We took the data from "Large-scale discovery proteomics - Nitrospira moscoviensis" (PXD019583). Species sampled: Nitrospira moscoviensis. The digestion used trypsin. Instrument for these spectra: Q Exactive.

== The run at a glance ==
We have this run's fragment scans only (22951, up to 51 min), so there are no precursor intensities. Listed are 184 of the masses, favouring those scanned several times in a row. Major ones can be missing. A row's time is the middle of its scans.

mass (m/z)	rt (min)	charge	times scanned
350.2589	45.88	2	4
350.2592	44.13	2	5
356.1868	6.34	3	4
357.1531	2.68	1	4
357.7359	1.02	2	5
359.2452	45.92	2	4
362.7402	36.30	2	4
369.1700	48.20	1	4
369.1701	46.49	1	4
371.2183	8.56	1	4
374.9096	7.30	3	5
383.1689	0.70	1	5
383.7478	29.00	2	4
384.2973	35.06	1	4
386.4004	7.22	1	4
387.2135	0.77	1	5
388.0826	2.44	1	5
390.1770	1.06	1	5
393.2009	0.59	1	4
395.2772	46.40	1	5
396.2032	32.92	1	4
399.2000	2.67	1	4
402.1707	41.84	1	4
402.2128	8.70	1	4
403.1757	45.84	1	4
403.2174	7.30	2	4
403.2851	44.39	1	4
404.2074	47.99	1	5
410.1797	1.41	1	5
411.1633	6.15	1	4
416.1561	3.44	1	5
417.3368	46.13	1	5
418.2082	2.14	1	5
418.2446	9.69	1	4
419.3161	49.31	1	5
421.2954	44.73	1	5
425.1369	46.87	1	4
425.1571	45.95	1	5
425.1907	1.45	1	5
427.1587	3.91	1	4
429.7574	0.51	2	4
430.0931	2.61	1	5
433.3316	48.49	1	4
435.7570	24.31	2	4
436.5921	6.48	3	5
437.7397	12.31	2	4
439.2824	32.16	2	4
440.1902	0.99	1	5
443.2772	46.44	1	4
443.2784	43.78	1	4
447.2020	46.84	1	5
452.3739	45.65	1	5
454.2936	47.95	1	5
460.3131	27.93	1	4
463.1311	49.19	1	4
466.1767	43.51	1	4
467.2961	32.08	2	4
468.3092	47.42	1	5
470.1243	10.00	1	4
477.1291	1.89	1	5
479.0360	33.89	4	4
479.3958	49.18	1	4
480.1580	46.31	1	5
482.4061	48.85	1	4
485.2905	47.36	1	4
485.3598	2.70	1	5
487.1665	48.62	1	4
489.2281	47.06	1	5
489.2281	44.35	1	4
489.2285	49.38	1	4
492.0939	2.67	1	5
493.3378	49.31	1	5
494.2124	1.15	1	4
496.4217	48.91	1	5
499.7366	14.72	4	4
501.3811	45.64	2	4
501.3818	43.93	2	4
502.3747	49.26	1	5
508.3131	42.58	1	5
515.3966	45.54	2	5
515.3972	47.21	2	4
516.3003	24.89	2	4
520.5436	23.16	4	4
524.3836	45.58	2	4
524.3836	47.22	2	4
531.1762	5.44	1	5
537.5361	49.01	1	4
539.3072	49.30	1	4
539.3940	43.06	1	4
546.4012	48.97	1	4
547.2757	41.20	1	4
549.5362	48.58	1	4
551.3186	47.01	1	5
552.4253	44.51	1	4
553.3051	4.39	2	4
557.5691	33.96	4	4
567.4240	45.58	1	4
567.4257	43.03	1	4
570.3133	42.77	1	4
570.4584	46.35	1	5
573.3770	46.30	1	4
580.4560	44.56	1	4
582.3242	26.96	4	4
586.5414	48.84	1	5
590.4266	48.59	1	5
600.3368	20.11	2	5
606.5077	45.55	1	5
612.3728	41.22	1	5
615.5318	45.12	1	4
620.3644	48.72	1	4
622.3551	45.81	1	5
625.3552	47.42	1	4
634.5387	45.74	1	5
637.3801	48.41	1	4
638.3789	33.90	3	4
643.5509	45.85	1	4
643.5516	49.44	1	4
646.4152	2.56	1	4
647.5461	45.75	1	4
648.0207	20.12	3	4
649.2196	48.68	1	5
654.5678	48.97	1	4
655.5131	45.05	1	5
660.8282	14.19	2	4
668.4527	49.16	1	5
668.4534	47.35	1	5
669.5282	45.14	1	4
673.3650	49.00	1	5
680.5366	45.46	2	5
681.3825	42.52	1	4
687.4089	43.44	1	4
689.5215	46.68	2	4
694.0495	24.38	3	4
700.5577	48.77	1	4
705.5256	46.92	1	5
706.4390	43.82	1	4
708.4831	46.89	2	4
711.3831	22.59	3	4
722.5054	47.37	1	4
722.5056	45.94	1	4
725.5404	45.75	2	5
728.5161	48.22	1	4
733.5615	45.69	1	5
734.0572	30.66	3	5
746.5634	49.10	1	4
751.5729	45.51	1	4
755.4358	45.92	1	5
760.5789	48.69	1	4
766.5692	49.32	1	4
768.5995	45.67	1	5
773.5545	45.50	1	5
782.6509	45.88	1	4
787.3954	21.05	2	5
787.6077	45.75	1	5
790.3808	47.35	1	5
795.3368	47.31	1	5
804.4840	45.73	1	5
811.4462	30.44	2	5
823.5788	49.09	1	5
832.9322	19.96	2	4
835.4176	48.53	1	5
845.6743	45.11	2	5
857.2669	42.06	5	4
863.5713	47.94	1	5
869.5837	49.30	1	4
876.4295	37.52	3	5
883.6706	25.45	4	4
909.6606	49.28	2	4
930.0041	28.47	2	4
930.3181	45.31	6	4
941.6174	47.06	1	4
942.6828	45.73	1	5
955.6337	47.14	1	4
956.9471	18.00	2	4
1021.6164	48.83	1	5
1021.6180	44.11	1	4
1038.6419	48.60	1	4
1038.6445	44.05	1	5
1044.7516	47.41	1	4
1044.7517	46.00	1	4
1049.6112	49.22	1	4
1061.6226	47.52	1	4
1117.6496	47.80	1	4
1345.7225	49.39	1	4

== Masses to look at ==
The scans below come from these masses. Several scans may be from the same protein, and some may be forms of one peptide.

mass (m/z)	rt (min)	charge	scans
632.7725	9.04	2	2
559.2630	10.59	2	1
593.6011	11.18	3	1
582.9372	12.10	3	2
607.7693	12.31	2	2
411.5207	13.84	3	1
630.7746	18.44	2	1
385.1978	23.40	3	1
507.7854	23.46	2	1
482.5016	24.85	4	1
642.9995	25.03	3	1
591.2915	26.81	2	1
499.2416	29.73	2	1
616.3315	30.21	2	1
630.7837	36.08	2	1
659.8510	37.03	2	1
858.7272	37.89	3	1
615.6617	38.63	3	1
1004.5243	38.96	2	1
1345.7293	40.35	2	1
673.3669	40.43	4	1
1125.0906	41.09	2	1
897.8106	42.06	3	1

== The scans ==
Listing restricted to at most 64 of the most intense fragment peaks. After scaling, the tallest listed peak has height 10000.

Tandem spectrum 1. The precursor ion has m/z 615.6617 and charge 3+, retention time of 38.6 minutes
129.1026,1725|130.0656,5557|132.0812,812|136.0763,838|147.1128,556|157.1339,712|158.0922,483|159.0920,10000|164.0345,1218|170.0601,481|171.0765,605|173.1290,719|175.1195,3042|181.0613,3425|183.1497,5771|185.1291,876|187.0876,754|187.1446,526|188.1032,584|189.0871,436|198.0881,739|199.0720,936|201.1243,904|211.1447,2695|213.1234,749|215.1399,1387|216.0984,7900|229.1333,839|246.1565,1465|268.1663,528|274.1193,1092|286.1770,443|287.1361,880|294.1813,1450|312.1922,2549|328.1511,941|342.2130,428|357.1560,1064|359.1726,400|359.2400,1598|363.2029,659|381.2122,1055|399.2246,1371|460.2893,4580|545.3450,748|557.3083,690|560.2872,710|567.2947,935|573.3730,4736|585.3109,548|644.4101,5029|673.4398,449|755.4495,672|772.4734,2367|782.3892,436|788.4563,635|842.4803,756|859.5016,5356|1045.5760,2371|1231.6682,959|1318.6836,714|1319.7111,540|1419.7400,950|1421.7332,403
Interpretation: SQPITSWWSQALTLAR, probability 0.99
Source protein: Putative Vitamin B12 transporter BtuB (NITMOv2_1830, A0A0K2GBC1)
Marked peaks:
ion	m/z
W immonium	159.0920
b2	216.0984
PI-CO internal	183.1497
y8	859.5016
y6	644.4101
y5	573.3730
y4	460.2893
y1	175.1195
PI internal	211.1447
PIT internal	312.1922
y9	1045.5760
y7	772.4734
y3	359.2400
y2	246.1565
PIT-H2O internal	294.1813
IT internal	215.1399
PITS internal	399.2246
SW internal	274.1193
y10	1231.6682
y12	1419.7400
b2-NH3	199.0720
SQA internal	287.1361
AL internal	185.1291
y8-NH3	842.4803
b2-H2O	198.0881
y11	1318.6836
AL-CO internal	157.1339
y7-NH3	755.4495
TS-H2O internal	171.0765
a2	188.1032
ALT-H2O internal	268.1663
IT-CO internal	187.1446
y1-NH3	158.0922
ALT internal	286.1770
b7-H2O	782.3892
TS internal	189.0871
y3-NH3	342.2130

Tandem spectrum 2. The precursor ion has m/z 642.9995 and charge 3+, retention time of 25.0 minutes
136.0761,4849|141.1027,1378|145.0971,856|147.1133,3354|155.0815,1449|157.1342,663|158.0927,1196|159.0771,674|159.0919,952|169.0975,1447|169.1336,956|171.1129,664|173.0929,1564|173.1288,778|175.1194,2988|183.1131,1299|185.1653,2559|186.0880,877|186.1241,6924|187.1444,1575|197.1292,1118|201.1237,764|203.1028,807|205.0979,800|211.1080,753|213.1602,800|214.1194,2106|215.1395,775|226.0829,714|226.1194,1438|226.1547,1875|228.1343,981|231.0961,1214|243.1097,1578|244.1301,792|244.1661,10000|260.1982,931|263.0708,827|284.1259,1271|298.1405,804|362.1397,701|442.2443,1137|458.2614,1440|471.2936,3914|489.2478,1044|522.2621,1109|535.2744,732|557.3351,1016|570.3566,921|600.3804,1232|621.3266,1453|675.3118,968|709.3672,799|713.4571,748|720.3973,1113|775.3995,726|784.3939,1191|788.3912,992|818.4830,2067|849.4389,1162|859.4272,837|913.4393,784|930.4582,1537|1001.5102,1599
Interpretation: DGFHNWNASGKLGVSLPK, probability 0.60
Source protein: Putative Vitamin B12 transporter BtuB (NITMOv2_1830, A0A0K2GBC1), if the peptide is right
Marked peaks:
ion	m/z
y2	244.1661
y1	147.1133
y2-H2O	226.1547
y6	600.3804
W immonium	159.0919
y7	713.4571
Probable co-eluting peptide: VRADKNVNAGFNAATEEYVDM(ox)IK/4 at m/z 643.57, with y2 260.1982, b4 442.2443, y4 522.2621, y5 621.3266, y6 784.3939, y7 913.4393

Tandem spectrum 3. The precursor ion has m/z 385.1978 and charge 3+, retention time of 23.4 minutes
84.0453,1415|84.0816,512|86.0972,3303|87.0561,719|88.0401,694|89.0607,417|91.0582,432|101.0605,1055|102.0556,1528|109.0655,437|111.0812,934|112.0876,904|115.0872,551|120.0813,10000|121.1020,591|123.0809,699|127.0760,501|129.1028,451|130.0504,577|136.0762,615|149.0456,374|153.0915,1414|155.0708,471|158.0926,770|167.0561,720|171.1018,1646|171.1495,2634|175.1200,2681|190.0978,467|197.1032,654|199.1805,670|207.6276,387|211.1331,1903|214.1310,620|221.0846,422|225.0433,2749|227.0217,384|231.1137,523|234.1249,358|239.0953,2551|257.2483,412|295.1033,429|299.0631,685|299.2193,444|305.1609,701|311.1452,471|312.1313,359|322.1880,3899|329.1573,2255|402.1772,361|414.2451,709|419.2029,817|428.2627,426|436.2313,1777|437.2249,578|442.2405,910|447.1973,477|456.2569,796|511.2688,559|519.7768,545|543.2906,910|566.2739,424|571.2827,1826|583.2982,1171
Interpretation: DGRLEFNFR, probability 0.99
Source protein: Putative Vitamin B12 transporter BtuB (NITMOv2_1830, A0A0K2GBC1)
Marked peaks:
ion	m/z
F immonium	120.0813
y2	322.1880
L/I immonium	86.0972
y1	175.1200
b3	329.1573
b5	571.2827
y3	436.2313
E immonium	102.0556
E-H2O immonium	84.0453
y4	583.2982
b4	442.2405
a5	543.2906
R-NH3 immonium	112.0876
y3-NH3	419.2029
GRLE internal	456.2569
y1-NH3	158.0926
N immonium	87.0561
a4	414.2451
y2-NH3	305.1609
a1	88.0401
GR internal	214.1310
y8-NH3(2+)	511.2688
y8(2+)	519.7768
b3-H2O	311.1452
y4-NH3	566.2739
b3-NH3	312.1313

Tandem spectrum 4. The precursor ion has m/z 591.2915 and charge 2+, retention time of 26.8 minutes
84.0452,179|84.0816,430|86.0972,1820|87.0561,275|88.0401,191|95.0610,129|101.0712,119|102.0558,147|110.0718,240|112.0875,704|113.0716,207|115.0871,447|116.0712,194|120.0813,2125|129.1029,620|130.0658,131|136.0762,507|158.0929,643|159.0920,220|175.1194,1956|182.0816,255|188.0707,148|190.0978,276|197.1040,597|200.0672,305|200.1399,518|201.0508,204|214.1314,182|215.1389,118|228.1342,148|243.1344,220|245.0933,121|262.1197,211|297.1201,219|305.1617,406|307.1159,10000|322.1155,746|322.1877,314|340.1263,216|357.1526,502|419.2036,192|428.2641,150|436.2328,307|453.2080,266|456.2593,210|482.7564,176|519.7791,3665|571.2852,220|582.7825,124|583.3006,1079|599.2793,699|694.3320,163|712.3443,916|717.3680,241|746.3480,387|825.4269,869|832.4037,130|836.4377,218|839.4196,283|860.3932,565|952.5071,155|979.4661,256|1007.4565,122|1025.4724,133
Compared with scan 3, the neutral mass is about 28.00 Da heavier. The peaks in common include scan 3's y1, y2, y3, y4 and y8(2+). Moved by the same mass: scan 3's b3 to 357.1526, b5 to 599.2793.
Interpretation: (fo)-DGRLEFNFR, probability 0.85
Source protein: Putative Vitamin B12 transporter BtuB (NITMOv2_1830, A0A0K2GBC1)
Marked peaks:
ion	m/z
y8(2+)	519.7791
F immonium	120.0813
y1	175.1194
L/I immonium	86.0972
y4	583.3006
y5	712.3443
y6	825.4269
R-NH3 immonium	112.0875
b5	599.2793
y1-NH3	158.0929
b7	860.3932
b3	357.1526
y2-NH3	305.1617
b6	746.3480
y2	322.1877
y3	436.2328
N immonium	87.0561
b4-NH3	453.2080
a8	979.4661
a5	571.2852
LE internal	243.1344
b3-NH3	340.1263
FN internal	262.1197
GRLE internal	456.2593
b2	201.0508
y3-NH3	419.2036
D immonium	88.0401
GR internal	214.1314
E-H2O immonium	84.0452
y7-NH3(2+)	482.7564
y5-H2O	694.3320
E immonium	102.0558
prec-NH3(2+)	582.7825
b8	1007.4565
LE-CO internal	215.1389

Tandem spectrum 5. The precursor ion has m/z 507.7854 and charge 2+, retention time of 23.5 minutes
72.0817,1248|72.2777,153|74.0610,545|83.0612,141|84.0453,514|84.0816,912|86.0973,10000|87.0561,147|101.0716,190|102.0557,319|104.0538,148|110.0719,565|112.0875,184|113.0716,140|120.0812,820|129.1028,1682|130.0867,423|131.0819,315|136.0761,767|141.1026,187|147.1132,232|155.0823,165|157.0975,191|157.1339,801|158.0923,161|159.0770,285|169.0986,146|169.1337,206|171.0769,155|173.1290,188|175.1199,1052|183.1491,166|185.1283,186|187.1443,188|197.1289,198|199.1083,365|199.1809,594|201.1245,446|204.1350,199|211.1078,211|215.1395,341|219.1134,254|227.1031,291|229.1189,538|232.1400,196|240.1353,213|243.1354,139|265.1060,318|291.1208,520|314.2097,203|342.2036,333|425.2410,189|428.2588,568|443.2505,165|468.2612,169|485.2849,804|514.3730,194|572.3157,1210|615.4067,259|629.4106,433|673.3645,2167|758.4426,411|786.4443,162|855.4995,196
Interpretation: (fo)-SLITSGPVGR, probability 0.85
Source protein: Putative Vitamin B12 transporter BtuB (NITMOv2_1830, A0A0K2GBC1)
Marked peaks:
ion	m/z
L/I immonium	86.0973
y7	673.3645
VG-CO internal	129.1028
V immonium	72.0817
y6	572.3157
y1	175.1199
y5	485.2849
y4	428.2588
T immonium	74.0610
b2	229.1189
a2	201.1245
IT internal	215.1395
b3	342.2036
b2-H2O	211.1078
PV-CO internal	169.1337
a3	314.2097
PV internal	197.1289
y2	232.1400
VG internal	157.0975
b4-H2O	425.2410
IT-CO internal	187.1443
R-NH3 immonium	112.0875
y5-NH3	468.2612
b4	443.2505
GP internal	155.0823
y8	786.4443
y1-NH3	158.0923

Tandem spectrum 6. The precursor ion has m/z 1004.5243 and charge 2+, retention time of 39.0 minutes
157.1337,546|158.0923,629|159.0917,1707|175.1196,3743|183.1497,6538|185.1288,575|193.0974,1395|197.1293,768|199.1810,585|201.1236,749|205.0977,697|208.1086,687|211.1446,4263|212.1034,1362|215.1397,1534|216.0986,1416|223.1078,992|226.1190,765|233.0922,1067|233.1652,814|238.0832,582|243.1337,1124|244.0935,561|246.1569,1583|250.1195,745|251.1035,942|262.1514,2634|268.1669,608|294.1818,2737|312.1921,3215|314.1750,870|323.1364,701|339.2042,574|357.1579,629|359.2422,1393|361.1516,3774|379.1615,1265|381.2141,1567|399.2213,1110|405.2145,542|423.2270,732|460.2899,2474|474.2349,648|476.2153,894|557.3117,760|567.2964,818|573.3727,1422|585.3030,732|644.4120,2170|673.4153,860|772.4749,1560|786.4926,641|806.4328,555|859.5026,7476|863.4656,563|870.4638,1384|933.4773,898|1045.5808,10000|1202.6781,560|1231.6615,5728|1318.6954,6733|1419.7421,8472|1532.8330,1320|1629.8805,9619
Relative to scan 1, the neutral mass is about 163.07 Da heavier. The peaks in common include scan 1's y5, y6, y7, y8, y9, y10, y11 and y12. Moved by the same mass: that scan's b2 to 379.1615 (b3 here).
Interpretation: YSQPITSWWSQALTLAR, probability 0.99
Source protein: Putative Vitamin B12 transporter BtuB (NITMOv2_1830, A0A0K2GBC1)
Marked peaks:
ion	m/z
y9	1045.5808
y14	1629.8805
y12	1419.7421
y8	859.5026
y11	1318.6954
PI-CO internal	183.1497
y10	1231.6615
PI internal	211.1446
b3-H2O	361.1516
y1	175.1196
PIT internal	312.1921
PIT-H2O internal	294.1818
y4	460.2899
y6	644.4120
W immonium	159.0917
y2	246.1569
y7	772.4749
IT internal	215.1397
y5	573.3727
SQ internal	216.0986
y3	359.2422
y15-H2O(2+)	870.4638
y13	1532.8330
b3	379.1615
b2-H2O	233.0922
a2	223.1078
b2	251.1035
b4	476.2153
IT-H2O internal	197.1293
QP internal	226.1190
PITSW internal	585.3030
y1-NH3	158.0923
AL internal	185.1288
QPI internal	339.2042
y14-H2O(2+)	806.4328
AL-CO internal	157.1337

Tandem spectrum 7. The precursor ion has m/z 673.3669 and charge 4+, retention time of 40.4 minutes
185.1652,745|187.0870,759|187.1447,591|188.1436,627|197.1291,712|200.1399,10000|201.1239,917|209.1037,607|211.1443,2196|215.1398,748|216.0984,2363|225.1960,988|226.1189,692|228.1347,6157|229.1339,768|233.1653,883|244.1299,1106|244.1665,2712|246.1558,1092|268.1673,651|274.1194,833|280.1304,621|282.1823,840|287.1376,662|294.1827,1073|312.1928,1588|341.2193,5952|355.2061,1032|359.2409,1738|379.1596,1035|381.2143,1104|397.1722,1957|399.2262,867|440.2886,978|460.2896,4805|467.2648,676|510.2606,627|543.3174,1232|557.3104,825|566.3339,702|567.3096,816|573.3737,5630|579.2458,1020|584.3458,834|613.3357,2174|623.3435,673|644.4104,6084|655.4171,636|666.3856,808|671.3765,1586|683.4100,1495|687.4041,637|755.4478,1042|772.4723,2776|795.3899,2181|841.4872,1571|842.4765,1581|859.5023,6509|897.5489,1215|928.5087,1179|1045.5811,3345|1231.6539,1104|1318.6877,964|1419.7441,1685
Compared with scan 6, this peptide measures about 682.40 Da heavier. The peaks in common include that scan's y5, y6, y7, y8, y9, y10, y11 and y12.
Interpretation: NLIVSGVYSQPITSWWSQALTLAR, probability 0.99
Source protein: Putative Vitamin B12 transporter BtuB (NITMOv2_1830, A0A0K2GBC1)
Marked peaks:
ion	m/z
a2	200.1399
y8	859.5023
b2	228.1347
y6	644.4104
b3	341.2193
y5	573.3737
y4	460.2896
y9	1045.5811
y7	772.4723
SQ internal	216.0984
PI internal	211.1443
y3	359.2409
y12	1419.7441
PIT internal	312.1928
y8-NH3	842.4765
y8-H2O	841.4872
b7	683.4100
VSG internal	244.1299
y10	1231.6539
y2	246.1558
PIT-H2O internal	294.1827
y7-NH3	755.4478
YSQ internal	379.1596
b4	440.2886
y11	1318.6877
PITS internal	399.2262
b6	584.3458
SW internal	274.1194
b6-NH3	567.3096
b7-NH3	666.3856
IT internal	215.1398
IT-H2O internal	197.1291
b6-H2O	566.3339
QP internal	226.1189
SQA internal	287.1376
a7	655.4171
IT-CO internal	187.1447

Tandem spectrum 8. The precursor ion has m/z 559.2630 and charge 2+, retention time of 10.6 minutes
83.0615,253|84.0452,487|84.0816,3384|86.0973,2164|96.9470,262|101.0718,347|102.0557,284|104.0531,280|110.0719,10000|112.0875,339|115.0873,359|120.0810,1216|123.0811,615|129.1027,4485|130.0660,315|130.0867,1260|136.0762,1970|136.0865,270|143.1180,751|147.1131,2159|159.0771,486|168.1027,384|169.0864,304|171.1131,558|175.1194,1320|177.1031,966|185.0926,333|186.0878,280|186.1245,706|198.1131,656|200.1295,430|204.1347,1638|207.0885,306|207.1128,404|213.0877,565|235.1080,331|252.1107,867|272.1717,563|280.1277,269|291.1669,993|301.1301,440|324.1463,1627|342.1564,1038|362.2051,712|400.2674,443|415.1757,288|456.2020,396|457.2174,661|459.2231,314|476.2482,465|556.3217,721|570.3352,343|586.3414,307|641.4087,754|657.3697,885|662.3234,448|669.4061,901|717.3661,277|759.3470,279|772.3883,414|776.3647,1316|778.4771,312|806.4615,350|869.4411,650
Interpretation: GFHNWNASGK, probability 0.99
Source protein: Putative Vitamin B12 transporter BtuB (NITMOv2_1830, A0A0K2GBC1)
Marked peaks:
ion	m/z
H immonium	110.0719
y1-H2O	129.1027
K-NH3 immonium	84.0816
y1	147.1131
y2	204.1347
b3-H2O	324.1463
y7	776.3647
y1-NH3	130.0867
F immonium	120.0810
b3	342.1564
y3	291.1669
a2	177.1031
HN internal	252.1107
y4	362.2051
y2-H2O	186.1245
y8(2+)	457.2174
AS internal	159.0771
y5	476.2482
y6	662.3234
NW internal	301.1301
b4	456.2020
y5-NH3	459.2231
NWN internal	415.1757
NA internal	186.0878
y7-NH3	759.3470

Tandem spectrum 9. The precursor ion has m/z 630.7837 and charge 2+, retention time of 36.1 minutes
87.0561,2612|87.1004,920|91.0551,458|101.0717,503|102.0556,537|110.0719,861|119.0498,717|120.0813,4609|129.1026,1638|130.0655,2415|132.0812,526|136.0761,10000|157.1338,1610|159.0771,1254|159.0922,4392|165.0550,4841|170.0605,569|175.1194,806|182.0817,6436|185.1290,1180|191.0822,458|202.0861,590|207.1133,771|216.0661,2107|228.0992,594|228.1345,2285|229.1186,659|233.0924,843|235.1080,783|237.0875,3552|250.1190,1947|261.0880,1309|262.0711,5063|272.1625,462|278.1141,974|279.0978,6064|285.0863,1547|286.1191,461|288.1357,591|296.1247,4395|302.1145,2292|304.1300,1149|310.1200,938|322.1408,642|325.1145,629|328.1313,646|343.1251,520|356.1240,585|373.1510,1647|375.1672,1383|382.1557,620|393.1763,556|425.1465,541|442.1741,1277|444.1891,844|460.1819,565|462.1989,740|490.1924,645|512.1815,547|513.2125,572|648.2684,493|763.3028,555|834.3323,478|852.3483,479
Interpretation: WDASSFSAINY, probability 0.99
Source protein: Putative Vitamin B12 transporter BtuB (NITMOv2_1830, A0A0K2GBC1)
Marked peaks:
ion	m/z
Y immonium	136.0761
y1	182.0817
y2-NH3	279.0978
F immonium	120.0813
y2	296.1247
W immonium	159.0922
N immonium	87.0561
b2	302.1145
IN internal	228.1345
b3	373.1510
AI-CO internal	157.1338
b4-H2O	442.1741
AS internal	159.0771
AI internal	185.1290
SSF-H2O internal	304.1300
y2-H2O	278.1141
SF internal	235.1080
SF-CO internal	207.1133
SSF internal	322.1408
b4	460.1819
ASSF internal	393.1763
b7-H2O	763.3028
b8	852.3483
SAI internal	272.1625

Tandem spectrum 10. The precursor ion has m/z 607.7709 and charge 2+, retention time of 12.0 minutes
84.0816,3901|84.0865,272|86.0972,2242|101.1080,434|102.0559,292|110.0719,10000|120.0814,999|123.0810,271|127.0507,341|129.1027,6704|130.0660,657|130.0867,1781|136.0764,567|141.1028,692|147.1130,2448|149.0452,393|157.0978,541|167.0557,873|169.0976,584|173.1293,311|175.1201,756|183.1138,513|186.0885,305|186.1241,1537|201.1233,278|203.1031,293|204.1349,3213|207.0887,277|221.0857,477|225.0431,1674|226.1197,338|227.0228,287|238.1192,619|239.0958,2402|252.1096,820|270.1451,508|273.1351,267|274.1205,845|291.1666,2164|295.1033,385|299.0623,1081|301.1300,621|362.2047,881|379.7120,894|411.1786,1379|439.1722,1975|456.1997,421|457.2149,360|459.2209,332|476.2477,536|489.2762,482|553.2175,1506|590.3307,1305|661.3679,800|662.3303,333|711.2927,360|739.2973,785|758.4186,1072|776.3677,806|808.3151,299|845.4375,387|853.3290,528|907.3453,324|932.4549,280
Compared with scan 8, the neutral mass is about 97.02 Da heavier. The peaks in common include scan 8's y1, y2, y3, y4, y5, y6, y7 and y8(2+). Shifted by that mass: scan 8's b3 to 439.1722 (b4 here), b4 to 553.2175 (b5 here).
Interpretation: D(-h2o)GFHNWNASGK, probability 0.85
Source protein: Putative Vitamin B12 transporter BtuB (NITMOv2_1830, A0A0K2GBC1)
Marked peaks:
ion	m/z
H immonium	110.0719
y1-H2O	129.1027
K-NH3 immonium	84.0816
y2	204.1349
y1	147.1130
y3	291.1666
b4	439.1722
y1-NH3	130.0867
y2-H2O	186.1241
b5	553.2175
a4	411.1786
F immonium	120.0814
y4	362.2047
a3	274.1205
HN internal	252.1096
y7	776.3677
b6	739.2973
NW internal	301.1300
y5	476.2477
K immonium	101.1080
GFHN internal	456.1997
y8(2+)	457.2149
a2	127.0507
y6	662.3303
y5-NH3	459.2209
b8-NH3	907.3453
NA internal	186.0885
NW-CO internal	273.1351

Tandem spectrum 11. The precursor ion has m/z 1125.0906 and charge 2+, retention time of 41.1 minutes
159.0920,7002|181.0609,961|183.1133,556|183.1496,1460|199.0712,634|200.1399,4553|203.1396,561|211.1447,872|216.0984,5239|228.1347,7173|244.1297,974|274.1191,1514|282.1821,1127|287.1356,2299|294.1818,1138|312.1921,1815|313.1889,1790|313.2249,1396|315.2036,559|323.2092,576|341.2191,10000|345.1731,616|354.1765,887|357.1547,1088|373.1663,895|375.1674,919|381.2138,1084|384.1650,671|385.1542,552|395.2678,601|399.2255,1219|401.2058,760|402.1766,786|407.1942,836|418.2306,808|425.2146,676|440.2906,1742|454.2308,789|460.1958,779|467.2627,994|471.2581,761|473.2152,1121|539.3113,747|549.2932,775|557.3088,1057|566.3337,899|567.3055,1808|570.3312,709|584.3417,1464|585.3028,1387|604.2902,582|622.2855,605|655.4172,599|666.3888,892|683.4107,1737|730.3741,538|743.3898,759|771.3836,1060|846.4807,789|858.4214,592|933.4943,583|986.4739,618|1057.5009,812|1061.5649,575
Against scan 7, this peptide measures about 441.27 Da lighter. Recurring here: that scan's b2, b3, b4, b6 and b7. Shifted by that mass: that scan's y6 to 203.1396 (y2 here), y8 to 418.2306 (y4 here).
Interpretation: NLIVSGVYSQPITSWWSQAL, probability 0.99
Source protein: Putative Vitamin B12 transporter BtuB (NITMOv2_1830, A0A0K2GBC1)
Marked peaks:
ion	m/z
b3	341.2191
b2	228.1347
W immonium	159.0920
SQ internal	216.0984
a2	200.1399
SQA internal	287.1356
PIT internal	312.1921
y3-H2O	313.1889
b4	440.2906
b7	683.4107
SW internal	274.1191
b6	584.3417
PI-CO internal	183.1496
a3	313.2249
PITSW internal	585.3028
PITS internal	399.2255
PIT-H2O internal	294.1818
WSQA internal	473.2152
TSW-H2O internal	357.1547
PITSWW internal	771.3836
VSG internal	244.1297
TSW internal	375.1674
b6-H2O	566.3337
WW internal	373.1663
b7-NH3	666.3888
PI internal	211.1447
SGVY internal	407.1942
y4	418.2306
b8	846.4807
WSQ internal	402.1766
SWW internal	460.1958
y4-NH3	401.2058
WSQ-H2O internal	384.1650
WW-CO internal	345.1731
a7	655.4172
b3-H2O	323.2092
b10	1061.5649
y2	203.1396

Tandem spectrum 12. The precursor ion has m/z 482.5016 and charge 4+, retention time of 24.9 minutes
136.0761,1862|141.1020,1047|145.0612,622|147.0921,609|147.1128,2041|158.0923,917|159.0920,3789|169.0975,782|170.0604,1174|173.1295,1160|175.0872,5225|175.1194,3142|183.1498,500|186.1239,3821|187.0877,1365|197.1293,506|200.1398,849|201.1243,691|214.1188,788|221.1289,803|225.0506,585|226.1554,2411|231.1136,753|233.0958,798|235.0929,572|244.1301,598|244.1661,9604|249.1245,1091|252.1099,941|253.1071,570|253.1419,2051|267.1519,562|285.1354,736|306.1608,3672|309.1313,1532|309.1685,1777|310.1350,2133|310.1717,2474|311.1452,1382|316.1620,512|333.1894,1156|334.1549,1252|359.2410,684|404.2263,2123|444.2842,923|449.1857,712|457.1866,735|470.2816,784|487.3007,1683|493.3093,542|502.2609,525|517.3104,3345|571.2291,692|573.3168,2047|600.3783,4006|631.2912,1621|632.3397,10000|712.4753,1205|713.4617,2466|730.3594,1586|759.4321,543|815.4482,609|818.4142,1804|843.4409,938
Interpretation: DGFHNWNASGKLGVSLPK, probability 0.90
Source protein: Putative Vitamin B12 transporter BtuB (NITMOv2_1830, A0A0K2GBC1)
Marked peaks:
ion	m/z
y2	244.1661
y6	600.3783
W immonium	159.0920
y7	713.4617
y2-H2O	226.1554
y1	147.1128
y4	444.2842
b4	457.1866
b5	571.2291
a2	145.0612
GVS internal	244.1301
y10(2+)	493.3093

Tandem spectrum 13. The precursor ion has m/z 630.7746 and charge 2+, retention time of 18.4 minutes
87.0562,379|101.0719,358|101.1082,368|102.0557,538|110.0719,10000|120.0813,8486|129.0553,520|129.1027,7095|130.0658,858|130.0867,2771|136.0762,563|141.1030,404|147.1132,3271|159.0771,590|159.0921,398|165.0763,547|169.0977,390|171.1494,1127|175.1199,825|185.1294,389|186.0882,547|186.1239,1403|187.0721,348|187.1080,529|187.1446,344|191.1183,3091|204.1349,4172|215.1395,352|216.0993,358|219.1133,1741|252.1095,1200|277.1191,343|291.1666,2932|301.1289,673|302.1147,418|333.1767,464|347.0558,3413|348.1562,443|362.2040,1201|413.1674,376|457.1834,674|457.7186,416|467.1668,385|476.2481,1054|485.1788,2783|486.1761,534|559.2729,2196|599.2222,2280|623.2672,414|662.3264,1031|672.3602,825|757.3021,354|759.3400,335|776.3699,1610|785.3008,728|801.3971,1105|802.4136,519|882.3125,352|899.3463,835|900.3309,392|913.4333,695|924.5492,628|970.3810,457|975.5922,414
Compared with scan 10, this peptide measures about 46.01 Da heavier. Recurring here: that scan's y1, y2, y3, y4, y5, y6 and y7. Shifted by that mass: that scan's b4 to 485.1788, b5 to 599.2222, b6 to 785.3008.
Interpretation: (fo)-DGFHNWNASGK, probability 0.85
Source protein: Putative Vitamin B12 transporter BtuB (NITMOv2_1830, A0A0K2GBC1)
Marked peaks:
ion	m/z
H immonium	110.0719
F immonium	120.0813
y1-H2O	129.1027
y2	204.1349
y1	147.1132
y3	291.1666
b4	485.1788
y1-NH3	130.0867
b5	599.2222
y7	776.3699
y2-H2O	186.1239
y4	362.2040
HN internal	252.1095
y5	476.2481
y6	662.3264
b7	899.3463
b6	785.3008
y8	913.4333
a4	457.1834
NW internal	301.1289
AS internal	159.0771
NA internal	186.0882
y2-NH3	187.1080
b8	970.3810
W immonium	159.0921
b4-H2O	467.1668
N immonium	87.0562
K immonium	101.1082
ASG internal	216.0993
a6	757.3021
b7-NH3	882.3125
y7-NH3	759.3400

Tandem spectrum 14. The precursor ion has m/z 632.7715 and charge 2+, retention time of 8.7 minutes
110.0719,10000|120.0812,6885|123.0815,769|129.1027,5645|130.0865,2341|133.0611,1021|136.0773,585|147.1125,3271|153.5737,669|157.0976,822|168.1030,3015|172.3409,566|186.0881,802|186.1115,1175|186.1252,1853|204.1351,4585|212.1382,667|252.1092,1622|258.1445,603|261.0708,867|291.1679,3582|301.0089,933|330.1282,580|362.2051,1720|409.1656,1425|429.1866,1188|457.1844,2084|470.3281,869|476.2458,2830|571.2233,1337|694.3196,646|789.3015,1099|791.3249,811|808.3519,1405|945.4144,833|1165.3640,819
Compared with scan 13, the neutral mass is about 3.99 Da heavier. Recurring here: scan 13's y1, y2, y3, y4 and y5. Shifted by that mass: that scan's b6 to 789.3015.
Interpretation: DGFHNW(diox)NASGK, probability 0.90
Source protein: Putative Vitamin B12 transporter BtuB (NITMOv2_1830, A0A0K2GBC1)
Marked peaks:
ion	m/z
H immonium	110.0719
F immonium	120.0812
y1-H2O	129.1027
y2	204.1351
y3	291.1679
y1	147.1125
y5	476.2458
y1-NH3	130.0865
b4	457.1844
y2-H2O	186.1252
y4	362.2051
HN internal	252.1092
y7	808.3519
b5	571.2233
a4	429.1866
b6	789.3015
y8	945.4144
y7-NH3	791.3249
NA internal	186.0881
y6	694.3196

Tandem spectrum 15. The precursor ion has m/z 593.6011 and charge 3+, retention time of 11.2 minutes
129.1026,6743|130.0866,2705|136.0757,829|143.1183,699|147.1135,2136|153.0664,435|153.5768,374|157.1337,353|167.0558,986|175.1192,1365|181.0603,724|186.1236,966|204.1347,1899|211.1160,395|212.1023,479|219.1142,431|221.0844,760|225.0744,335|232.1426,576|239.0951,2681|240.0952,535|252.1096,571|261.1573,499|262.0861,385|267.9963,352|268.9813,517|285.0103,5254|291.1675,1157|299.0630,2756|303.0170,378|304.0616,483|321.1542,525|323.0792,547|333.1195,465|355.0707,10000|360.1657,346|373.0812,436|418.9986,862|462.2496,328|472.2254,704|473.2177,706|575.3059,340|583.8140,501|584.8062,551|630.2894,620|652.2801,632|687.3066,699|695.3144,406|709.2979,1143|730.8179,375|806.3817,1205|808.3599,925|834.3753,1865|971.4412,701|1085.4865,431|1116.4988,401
Against scan 14, this peptide measures about 514.25 Da heavier. The peaks in common include that scan's y1, y2, y3 and y7. Moved by the same mass: that scan's b4 to 971.4412 (b9 here), b5 to 1085.4865 (b10 here).
Interpretation: GATERDGFHNW(diox)NASGK, probability 0.90
Source protein: Putative Vitamin B12 transporter BtuB (NITMOv2_1830, A0A0K2GBC1)
Marked peaks:
ion	m/z
y1-H2O	129.1026
y1-NH3	130.0866
y1	147.1135
y2	204.1347
b8	834.3753
a8	806.3817
y3	291.1675
b12(2+)	709.2979
y2-H2O	186.1236
y7	808.3599
y8(2+)	473.2177
b9	971.4412
b7	687.3066
b11(2+)	652.2801
b6	630.2894
b3-H2O	212.1023
b10	1085.4865

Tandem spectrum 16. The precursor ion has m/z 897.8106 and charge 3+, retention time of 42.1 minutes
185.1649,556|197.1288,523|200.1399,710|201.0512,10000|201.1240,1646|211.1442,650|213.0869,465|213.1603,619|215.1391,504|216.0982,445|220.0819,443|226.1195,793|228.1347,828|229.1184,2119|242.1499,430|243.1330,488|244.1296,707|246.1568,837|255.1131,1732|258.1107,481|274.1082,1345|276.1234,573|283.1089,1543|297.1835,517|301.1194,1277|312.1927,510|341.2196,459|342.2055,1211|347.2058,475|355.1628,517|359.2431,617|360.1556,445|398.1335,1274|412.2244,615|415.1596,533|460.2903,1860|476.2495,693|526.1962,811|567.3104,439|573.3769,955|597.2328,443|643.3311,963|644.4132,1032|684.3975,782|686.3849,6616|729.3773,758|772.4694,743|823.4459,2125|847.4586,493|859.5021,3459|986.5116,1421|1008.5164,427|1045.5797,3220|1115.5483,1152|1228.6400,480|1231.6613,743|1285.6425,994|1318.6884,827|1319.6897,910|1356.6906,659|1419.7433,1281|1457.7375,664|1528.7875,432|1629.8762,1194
Against scan 7, the neutral mass is about 0.97 Da heavier. The peaks in common include that scan's y5, y6, y7, y8, y9, y10, y11 and y12. Shifted by that mass: that scan's b7 to 684.3975.
Interpretation: N(deam)LIVSGVYSQPITSWWSQALTLAR, probability 0.95
Source protein: Putative Vitamin B12 transporter BtuB (NITMOv2_1830, A0A0K2GBC1)
Marked peaks:
ion	m/z
y8	859.5021
y9	1045.5797
b2	229.1184
y4	460.2903
a2	201.1240
y12	1419.7433
b3	342.2055
y14	1629.8762
y6	644.4132
y5	573.3769
y11 13C	1319.6897
y2	246.1568
y11	1318.6884
VSG-H2O internal	226.1195
b7	684.3975
y10	1231.6613
y7	772.4694
VSG internal	244.1296
b13-NH3	1356.6906
y3	359.2431
PIT internal	312.1927
b8	847.4586
b6-H2O	567.3104

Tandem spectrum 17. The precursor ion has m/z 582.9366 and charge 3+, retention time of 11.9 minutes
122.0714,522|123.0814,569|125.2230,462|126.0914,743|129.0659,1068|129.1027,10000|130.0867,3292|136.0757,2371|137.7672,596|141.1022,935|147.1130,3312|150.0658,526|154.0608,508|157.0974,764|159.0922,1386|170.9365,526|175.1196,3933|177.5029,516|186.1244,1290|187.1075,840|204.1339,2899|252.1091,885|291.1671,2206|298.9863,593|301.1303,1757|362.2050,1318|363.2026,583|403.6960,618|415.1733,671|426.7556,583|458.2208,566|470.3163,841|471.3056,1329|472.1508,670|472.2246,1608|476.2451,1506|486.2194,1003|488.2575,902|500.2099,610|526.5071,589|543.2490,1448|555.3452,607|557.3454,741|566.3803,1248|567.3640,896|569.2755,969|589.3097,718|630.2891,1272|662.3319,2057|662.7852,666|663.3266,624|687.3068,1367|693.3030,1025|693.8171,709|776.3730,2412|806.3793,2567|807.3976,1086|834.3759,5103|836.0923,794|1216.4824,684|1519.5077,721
Relative to scan 15, the neutral mass is about 31.99 Da lighter. Shared peaks include that scan's b6, b7, b8, y1, y2 and y3. Moved by the same mass, divided by the ion's charge: that scan's b12(2+) to 693.3030, y7 to 776.3730.
Interpretation: GATERDGFHNWNASGK, probability 0.99
Source protein: Putative Vitamin B12 transporter BtuB (NITMOv2_1830, A0A0K2GBC1)
Marked peaks:
ion	m/z
y1-H2O	129.1027
b8	834.3759
y1	147.1130
y1-NH3	130.0867
y2	204.1339
a8	806.3793
y7	776.3730
y3	291.1671
y6	662.3319
NW internal	301.1303
y5	476.2451
b10(2+)	543.2490
W immonium	159.0922
b7	687.3068
y4	362.2050
y2-H2O	186.1244
b6	630.2891
b2	129.0659
b12(2+)	693.3030
b9(2+)	486.2194
HN internal	252.1091
y2-NH3	187.1075
NWN internal	415.1733

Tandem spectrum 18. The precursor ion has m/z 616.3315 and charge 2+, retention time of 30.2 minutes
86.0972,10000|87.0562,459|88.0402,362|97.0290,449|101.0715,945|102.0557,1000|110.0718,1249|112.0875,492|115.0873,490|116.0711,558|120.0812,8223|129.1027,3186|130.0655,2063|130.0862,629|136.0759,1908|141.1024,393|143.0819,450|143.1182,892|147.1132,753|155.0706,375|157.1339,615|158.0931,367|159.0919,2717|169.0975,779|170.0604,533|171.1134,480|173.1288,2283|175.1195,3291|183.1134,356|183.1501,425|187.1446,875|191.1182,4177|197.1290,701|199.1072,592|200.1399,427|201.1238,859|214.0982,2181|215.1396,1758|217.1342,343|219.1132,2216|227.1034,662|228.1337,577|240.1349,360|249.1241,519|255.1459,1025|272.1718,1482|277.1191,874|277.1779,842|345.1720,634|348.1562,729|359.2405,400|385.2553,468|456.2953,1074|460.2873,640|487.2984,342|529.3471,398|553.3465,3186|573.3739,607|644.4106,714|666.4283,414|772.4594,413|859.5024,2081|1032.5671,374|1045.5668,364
Against scan 1, the neutral mass is about 613.31 Da lighter. Recurring here: that scan's y1, y3, y4, y5, y6 and y8.
Interpretation: WWSQALTLAR, probability 0.98
Source protein: Putative Vitamin B12 transporter BtuB (NITMOv2_1830, A0A0K2GBC1)
Marked peaks:
ion	m/z
L/I immonium	86.0972
y1	175.1195
W immonium	159.0919
y8	859.5024
Q immonium	101.0715
y6	644.4106
y4	460.2873
a2	345.1720
y5	573.3739
R-NH3 immonium	112.0875
y3	359.2405
y1-NH3	158.0931

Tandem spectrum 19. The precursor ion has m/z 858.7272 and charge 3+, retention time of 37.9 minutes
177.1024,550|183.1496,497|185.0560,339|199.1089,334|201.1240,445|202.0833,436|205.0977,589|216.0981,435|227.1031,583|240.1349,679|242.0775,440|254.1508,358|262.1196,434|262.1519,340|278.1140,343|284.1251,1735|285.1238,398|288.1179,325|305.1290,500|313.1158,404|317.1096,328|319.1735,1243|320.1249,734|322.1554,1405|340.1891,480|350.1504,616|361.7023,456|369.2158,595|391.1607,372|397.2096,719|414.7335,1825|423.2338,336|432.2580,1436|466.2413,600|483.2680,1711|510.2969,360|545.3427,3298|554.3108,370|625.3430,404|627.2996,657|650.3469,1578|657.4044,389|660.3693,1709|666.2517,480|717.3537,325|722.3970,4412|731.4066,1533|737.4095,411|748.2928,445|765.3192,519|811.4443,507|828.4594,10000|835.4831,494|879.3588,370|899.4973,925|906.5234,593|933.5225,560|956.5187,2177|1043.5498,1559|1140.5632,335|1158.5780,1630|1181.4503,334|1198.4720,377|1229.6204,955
Interpretation: WYNSDVNFDGFADSGAPADILGSR, probability 0.99
Source protein: Putative Vitamin B12 transporter BtuB (NITMOv2_1830, A0A0K2GBC1)
Marked peaks:
ion	m/z
y8	828.4594
y5	545.3427
y10	956.5187
y8(2+)	414.7335
PAD internal	284.1251
y6	660.3693
y12	1158.5780
y11	1043.5498
y7	731.4066
y4	432.2580
a2	322.1554
y3	319.1735
y13	1229.6204
y9	899.4973
FDG internal	320.1249
PADI internal	397.2096
APA internal	240.1349
b2	350.1504
GF internal	205.0977
GF-CO internal	177.1024
b6	765.3192
b5	666.2517
b6-NH3	748.2928
NS internal	202.0833
SGA internal	216.0981
NF internal	262.1196
DGFA internal	391.1607
b7	879.3588
PADIL internal	510.2969
YN internal	278.1140
y2	262.1519
y12-H2O	1140.5632
b10-NH3	1181.4503
NSD internal	317.1096
y15(2+)	717.3537

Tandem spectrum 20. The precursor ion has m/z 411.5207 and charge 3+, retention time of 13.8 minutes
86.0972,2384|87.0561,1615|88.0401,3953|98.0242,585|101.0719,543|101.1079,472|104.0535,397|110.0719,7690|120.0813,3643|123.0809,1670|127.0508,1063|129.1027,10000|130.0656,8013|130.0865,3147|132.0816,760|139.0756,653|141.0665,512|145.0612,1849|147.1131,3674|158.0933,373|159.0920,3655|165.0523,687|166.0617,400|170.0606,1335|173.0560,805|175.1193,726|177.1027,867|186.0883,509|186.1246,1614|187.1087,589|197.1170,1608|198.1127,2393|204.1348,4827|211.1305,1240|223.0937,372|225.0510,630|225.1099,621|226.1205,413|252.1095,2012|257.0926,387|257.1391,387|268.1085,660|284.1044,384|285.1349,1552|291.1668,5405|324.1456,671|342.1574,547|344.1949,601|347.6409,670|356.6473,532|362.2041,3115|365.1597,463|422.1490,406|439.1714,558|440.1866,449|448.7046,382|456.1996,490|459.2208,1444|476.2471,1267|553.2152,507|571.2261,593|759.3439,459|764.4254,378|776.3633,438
Compared with scan 10, the neutral mass is about 18.01 Da heavier. The peaks in common include that scan's y1, y2, y3, y4, y5 and y7. Shifted by that mass: scan 10's b5 to 571.2261.
Interpretation: DGFHNWNASGK, probability 0.99
Source protein: Putative Vitamin B12 transporter BtuB (NITMOv2_1830, A0A0K2GBC1)
Marked peaks:
ion	m/z
y1-H2O	129.1027
H immonium	110.0719
y3	291.1668
y2	204.1348
a1	88.0401
y1	147.1131
W immonium	159.0920
F immonium	120.0813
y1-NH3	130.0865
y4	362.2041
HN internal	252.1095
a2	145.0612
N immonium	87.0561
y2-H2O	186.1246
FH internal	285.1349
y5-NH3	459.2208
y5	476.2471
b2	173.0560
y4-H2O	344.1949
b5	571.2261
y2-NH3	187.1087
b4-H2O	439.1714
GFH internal	342.1574
NA internal	186.0883
b5-H2O	553.2152
GFHN internal	456.1996
K immonium	101.1079
y7-NH3	759.3439
y7	776.3633
FH-CO internal	257.1391
y8-NH3(2+)	448.7046
NA-CO internal	158.0933

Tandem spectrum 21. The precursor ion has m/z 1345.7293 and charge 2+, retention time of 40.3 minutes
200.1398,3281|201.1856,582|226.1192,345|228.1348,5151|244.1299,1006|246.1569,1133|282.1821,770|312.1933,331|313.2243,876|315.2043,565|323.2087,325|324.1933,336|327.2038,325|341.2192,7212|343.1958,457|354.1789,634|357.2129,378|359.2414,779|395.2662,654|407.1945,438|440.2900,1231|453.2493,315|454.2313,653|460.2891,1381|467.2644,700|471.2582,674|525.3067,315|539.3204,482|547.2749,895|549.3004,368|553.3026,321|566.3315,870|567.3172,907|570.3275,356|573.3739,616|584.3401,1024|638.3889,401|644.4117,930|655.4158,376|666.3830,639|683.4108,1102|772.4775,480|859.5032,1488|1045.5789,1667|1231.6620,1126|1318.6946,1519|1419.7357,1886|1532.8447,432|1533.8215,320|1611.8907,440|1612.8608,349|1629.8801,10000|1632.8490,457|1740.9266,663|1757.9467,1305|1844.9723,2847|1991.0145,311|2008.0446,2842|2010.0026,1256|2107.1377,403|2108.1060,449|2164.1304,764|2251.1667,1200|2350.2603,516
The same neutral mass as scan 7, at another charge and at about the same time. Shared peaks include scan 7's y5, y6, y7, y8, y9, y10, y11 and y12.
Interpretation: NLIVSGVYSQPITSWWSQALTLAR, probability 0.99
Source protein: Putative Vitamin B12 transporter BtuB (NITMOv2_1830, A0A0K2GBC1)
Marked peaks:
ion	m/z
y14	1629.8801
b3	341.2192
b2	228.1348
a2	200.1398
y16	1844.9723
y17	2008.0446
y12	1419.7357
y9	1045.5789
y11	1318.6946
y8	859.5032
y4	460.2891
y15	1757.9467
b4	440.2900
y20	2251.1667
y2	246.1569
y10	1231.6620
b7	683.4108
b6	584.3401
VSG internal	244.1299
y6	644.4117
b6-NH3	567.3172
a3	313.2243
b6-H2O	566.3315
y3	359.2414
y19	2164.1304
y15-NH3	1740.9266
b7-NH3	666.3830
y5	573.3739
y7	772.4775
VSGV internal	343.1958
SGVY internal	407.1945
IVSG internal	357.2129
a7	655.4158
y14-NH3	1612.8608
QP internal	226.1192
b3-NH3	324.1933
PIT internal	312.1933
b3-H2O	323.2087
y17-NH3	1991.0145

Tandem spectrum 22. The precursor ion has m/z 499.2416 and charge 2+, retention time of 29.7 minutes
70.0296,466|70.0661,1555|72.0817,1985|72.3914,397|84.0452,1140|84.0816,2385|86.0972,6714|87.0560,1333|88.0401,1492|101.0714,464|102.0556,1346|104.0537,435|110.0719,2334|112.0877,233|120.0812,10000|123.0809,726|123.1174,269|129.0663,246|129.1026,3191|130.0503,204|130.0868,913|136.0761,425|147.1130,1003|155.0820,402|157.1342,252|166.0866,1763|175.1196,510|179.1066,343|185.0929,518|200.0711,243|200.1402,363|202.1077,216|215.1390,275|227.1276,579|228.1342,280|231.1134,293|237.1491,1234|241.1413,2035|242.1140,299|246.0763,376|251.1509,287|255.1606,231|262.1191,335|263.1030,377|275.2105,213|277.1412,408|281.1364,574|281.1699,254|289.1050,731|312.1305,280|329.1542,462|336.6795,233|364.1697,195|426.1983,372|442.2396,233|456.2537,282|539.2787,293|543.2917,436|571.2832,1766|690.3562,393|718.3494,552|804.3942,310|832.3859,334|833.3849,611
Compared with scan 3, this peptide measures about 156.10 Da lighter. Recurring here: scan 3's b3, b4 and b5. Shifted by that mass: scan 3's y2 to 166.0866 (y1 here).
Interpretation: DGRLEFNF, probability 0.70
Source protein: Putative Vitamin B12 transporter BtuB (NITMOv2_1830, A0A0K2GBC1), if the peptide is right
Marked peaks:
ion	m/z
F immonium	120.0812
L/I immonium	86.0972
b5	571.2832
y1	166.0866
a1	88.0401
E immonium	102.0556
N immonium	87.0560
E-H2O immonium	84.0452
b6	718.3494
b3	329.1542
b5-H2O(2+)	277.1412
a6	690.3562
y2-NH3	263.1030
y2-H2O	262.1191
b7	832.3859
a7	804.3942
GRLE internal	456.2537
b3-NH3	312.1305
R-NH3 immonium	112.0877
b4	442.2396

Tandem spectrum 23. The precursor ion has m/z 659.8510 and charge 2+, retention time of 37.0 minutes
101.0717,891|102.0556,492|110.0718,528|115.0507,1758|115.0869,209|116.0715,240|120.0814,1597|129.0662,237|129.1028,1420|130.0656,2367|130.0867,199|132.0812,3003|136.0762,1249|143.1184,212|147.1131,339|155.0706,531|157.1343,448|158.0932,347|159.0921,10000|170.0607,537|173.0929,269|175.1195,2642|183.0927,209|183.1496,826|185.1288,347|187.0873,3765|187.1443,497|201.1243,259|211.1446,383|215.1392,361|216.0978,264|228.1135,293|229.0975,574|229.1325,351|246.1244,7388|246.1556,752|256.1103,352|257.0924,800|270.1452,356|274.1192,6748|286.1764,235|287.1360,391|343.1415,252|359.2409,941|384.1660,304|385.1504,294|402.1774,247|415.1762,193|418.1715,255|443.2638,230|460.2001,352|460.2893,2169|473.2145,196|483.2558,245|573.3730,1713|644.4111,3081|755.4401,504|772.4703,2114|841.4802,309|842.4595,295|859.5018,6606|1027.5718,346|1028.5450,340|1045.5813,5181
Against scan 18, this peptide measures about 87.04 Da heavier. Recurring here: scan 18's y1, y3, y4, y5, y6 and y8.
Interpretation: SWWSQALTLAR, probability 0.98
Source protein: Putative Vitamin B12 transporter BtuB (NITMOv2_1830, A0A0K2GBC1)
Marked peaks:
ion	m/z
W immonium	159.0921
a2	246.1244
b2	274.1192
y8	859.5018
y9	1045.5813
y6	644.4111
y1	175.1195
y4	460.2893
y7	772.4703
y5	573.3730
y3	359.2409
Q immonium	101.0717
y2	246.1556
y7-NH3	755.4401
LT-CO internal	187.1443
AL-CO internal	157.1343
SQA internal	287.1360
LT internal	215.1392
b2-H2O	256.1103
b3	460.2001
y2-NH3	229.1325
y1-NH3	158.0932
AL internal	185.1288
y9-H2O	1027.5718
WSQ-H2O internal	384.1660
SQ internal	216.0978
WSQ internal	402.1774
ALT internal	286.1764
y4-NH3	443.2638
WSQA internal	473.2145

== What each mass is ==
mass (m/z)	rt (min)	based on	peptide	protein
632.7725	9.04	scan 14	DGFHNW(diox)NASGK	Putative Vitamin B12 transporter BtuB (A0A0K2GBC1)
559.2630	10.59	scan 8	GFHNWNASGK	Putative Vitamin B12 transporter BtuB (A0A0K2GBC1)
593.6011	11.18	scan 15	GATERDGFHNW(diox)NASGK	Putative Vitamin B12 transporter BtuB (A0A0K2GBC1)
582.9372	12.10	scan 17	GATERDGFHNWNASGK	Putative Vitamin B12 transporter BtuB (A0A0K2GBC1)
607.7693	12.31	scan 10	D(-h2o)GFHNWNASGK	Putative Vitamin B12 transporter BtuB (A0A0K2GBC1)
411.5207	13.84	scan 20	DGFHNWNASGK	Putative Vitamin B12 transporter BtuB (A0A0K2GBC1)
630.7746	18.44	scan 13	(fo)-DGFHNWNASGK	Putative Vitamin B12 transporter BtuB (A0A0K2GBC1)
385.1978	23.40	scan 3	DGRLEFNFR	Putative Vitamin B12 transporter BtuB (A0A0K2GBC1)
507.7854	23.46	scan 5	(fo)-SLITSGPVGR	Putative Vitamin B12 transporter BtuB (A0A0K2GBC1)
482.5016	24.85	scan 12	DGFHNWNASGKLGVSLPK	Putative Vitamin B12 transporter BtuB (A0A0K2GBC1)
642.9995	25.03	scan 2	DGFHNWNASGKLGVSLPK (uncertain)	Putative Vitamin B12 transporter BtuB (A0A0K2GBC1), if the peptide is right
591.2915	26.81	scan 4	(fo)-DGRLEFNFR	Putative Vitamin B12 transporter BtuB (A0A0K2GBC1)
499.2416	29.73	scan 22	DGRLEFNF (uncertain)	Putative Vitamin B12 transporter BtuB (A0A0K2GBC1), if the peptide is right
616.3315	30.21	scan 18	WWSQALTLAR	Putative Vitamin B12 transporter BtuB (A0A0K2GBC1)
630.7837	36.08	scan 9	WDASSFSAINY	Putative Vitamin B12 transporter BtuB (A0A0K2GBC1)
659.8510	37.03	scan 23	SWWSQALTLAR	Putative Vitamin B12 transporter BtuB (A0A0K2GBC1)
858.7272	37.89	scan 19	WYNSDVNFDGFADSGAPADILGSR	Putative Vitamin B12 transporter BtuB (A0A0K2GBC1)
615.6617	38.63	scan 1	SQPITSWWSQALTLAR	Putative Vitamin B12 transporter BtuB (A0A0K2GBC1)
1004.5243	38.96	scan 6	YSQPITSWWSQALTLAR	Putative Vitamin B12 transporter BtuB (A0A0K2GBC1)
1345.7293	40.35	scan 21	NLIVSGVYSQPITSWWSQALTLAR	Putative Vitamin B12 transporter BtuB (A0A0K2GBC1)
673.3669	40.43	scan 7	NLIVSGVYSQPITSWWSQALTLAR	Putative Vitamin B12 transporter BtuB (A0A0K2GBC1)
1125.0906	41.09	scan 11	NLIVSGVYSQPITSWWSQAL	Putative Vitamin B12 transporter BtuB (A0A0K2GBC1)
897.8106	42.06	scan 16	N(deam)LIVSGVYSQPITSWWSQALTLAR	Putative Vitamin B12 transporter BtuB (A0A0K2GBC1)

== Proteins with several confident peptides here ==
- Scans 1, 3, 4, 5, 6, 7, 8, 9, 10, 11, 12, 13, 14, 15, 16, 17, 18, 19, 20, 21 and 23: 14 peptides of Putative Vitamin B12 transporter BtuB (NITMOv2_1830, A0A0K2GBC1). These scans cover residues 209-219, 222-277, 282-305 and 310-319 of its 674 residues. Scans 2 and 22 may belong here too.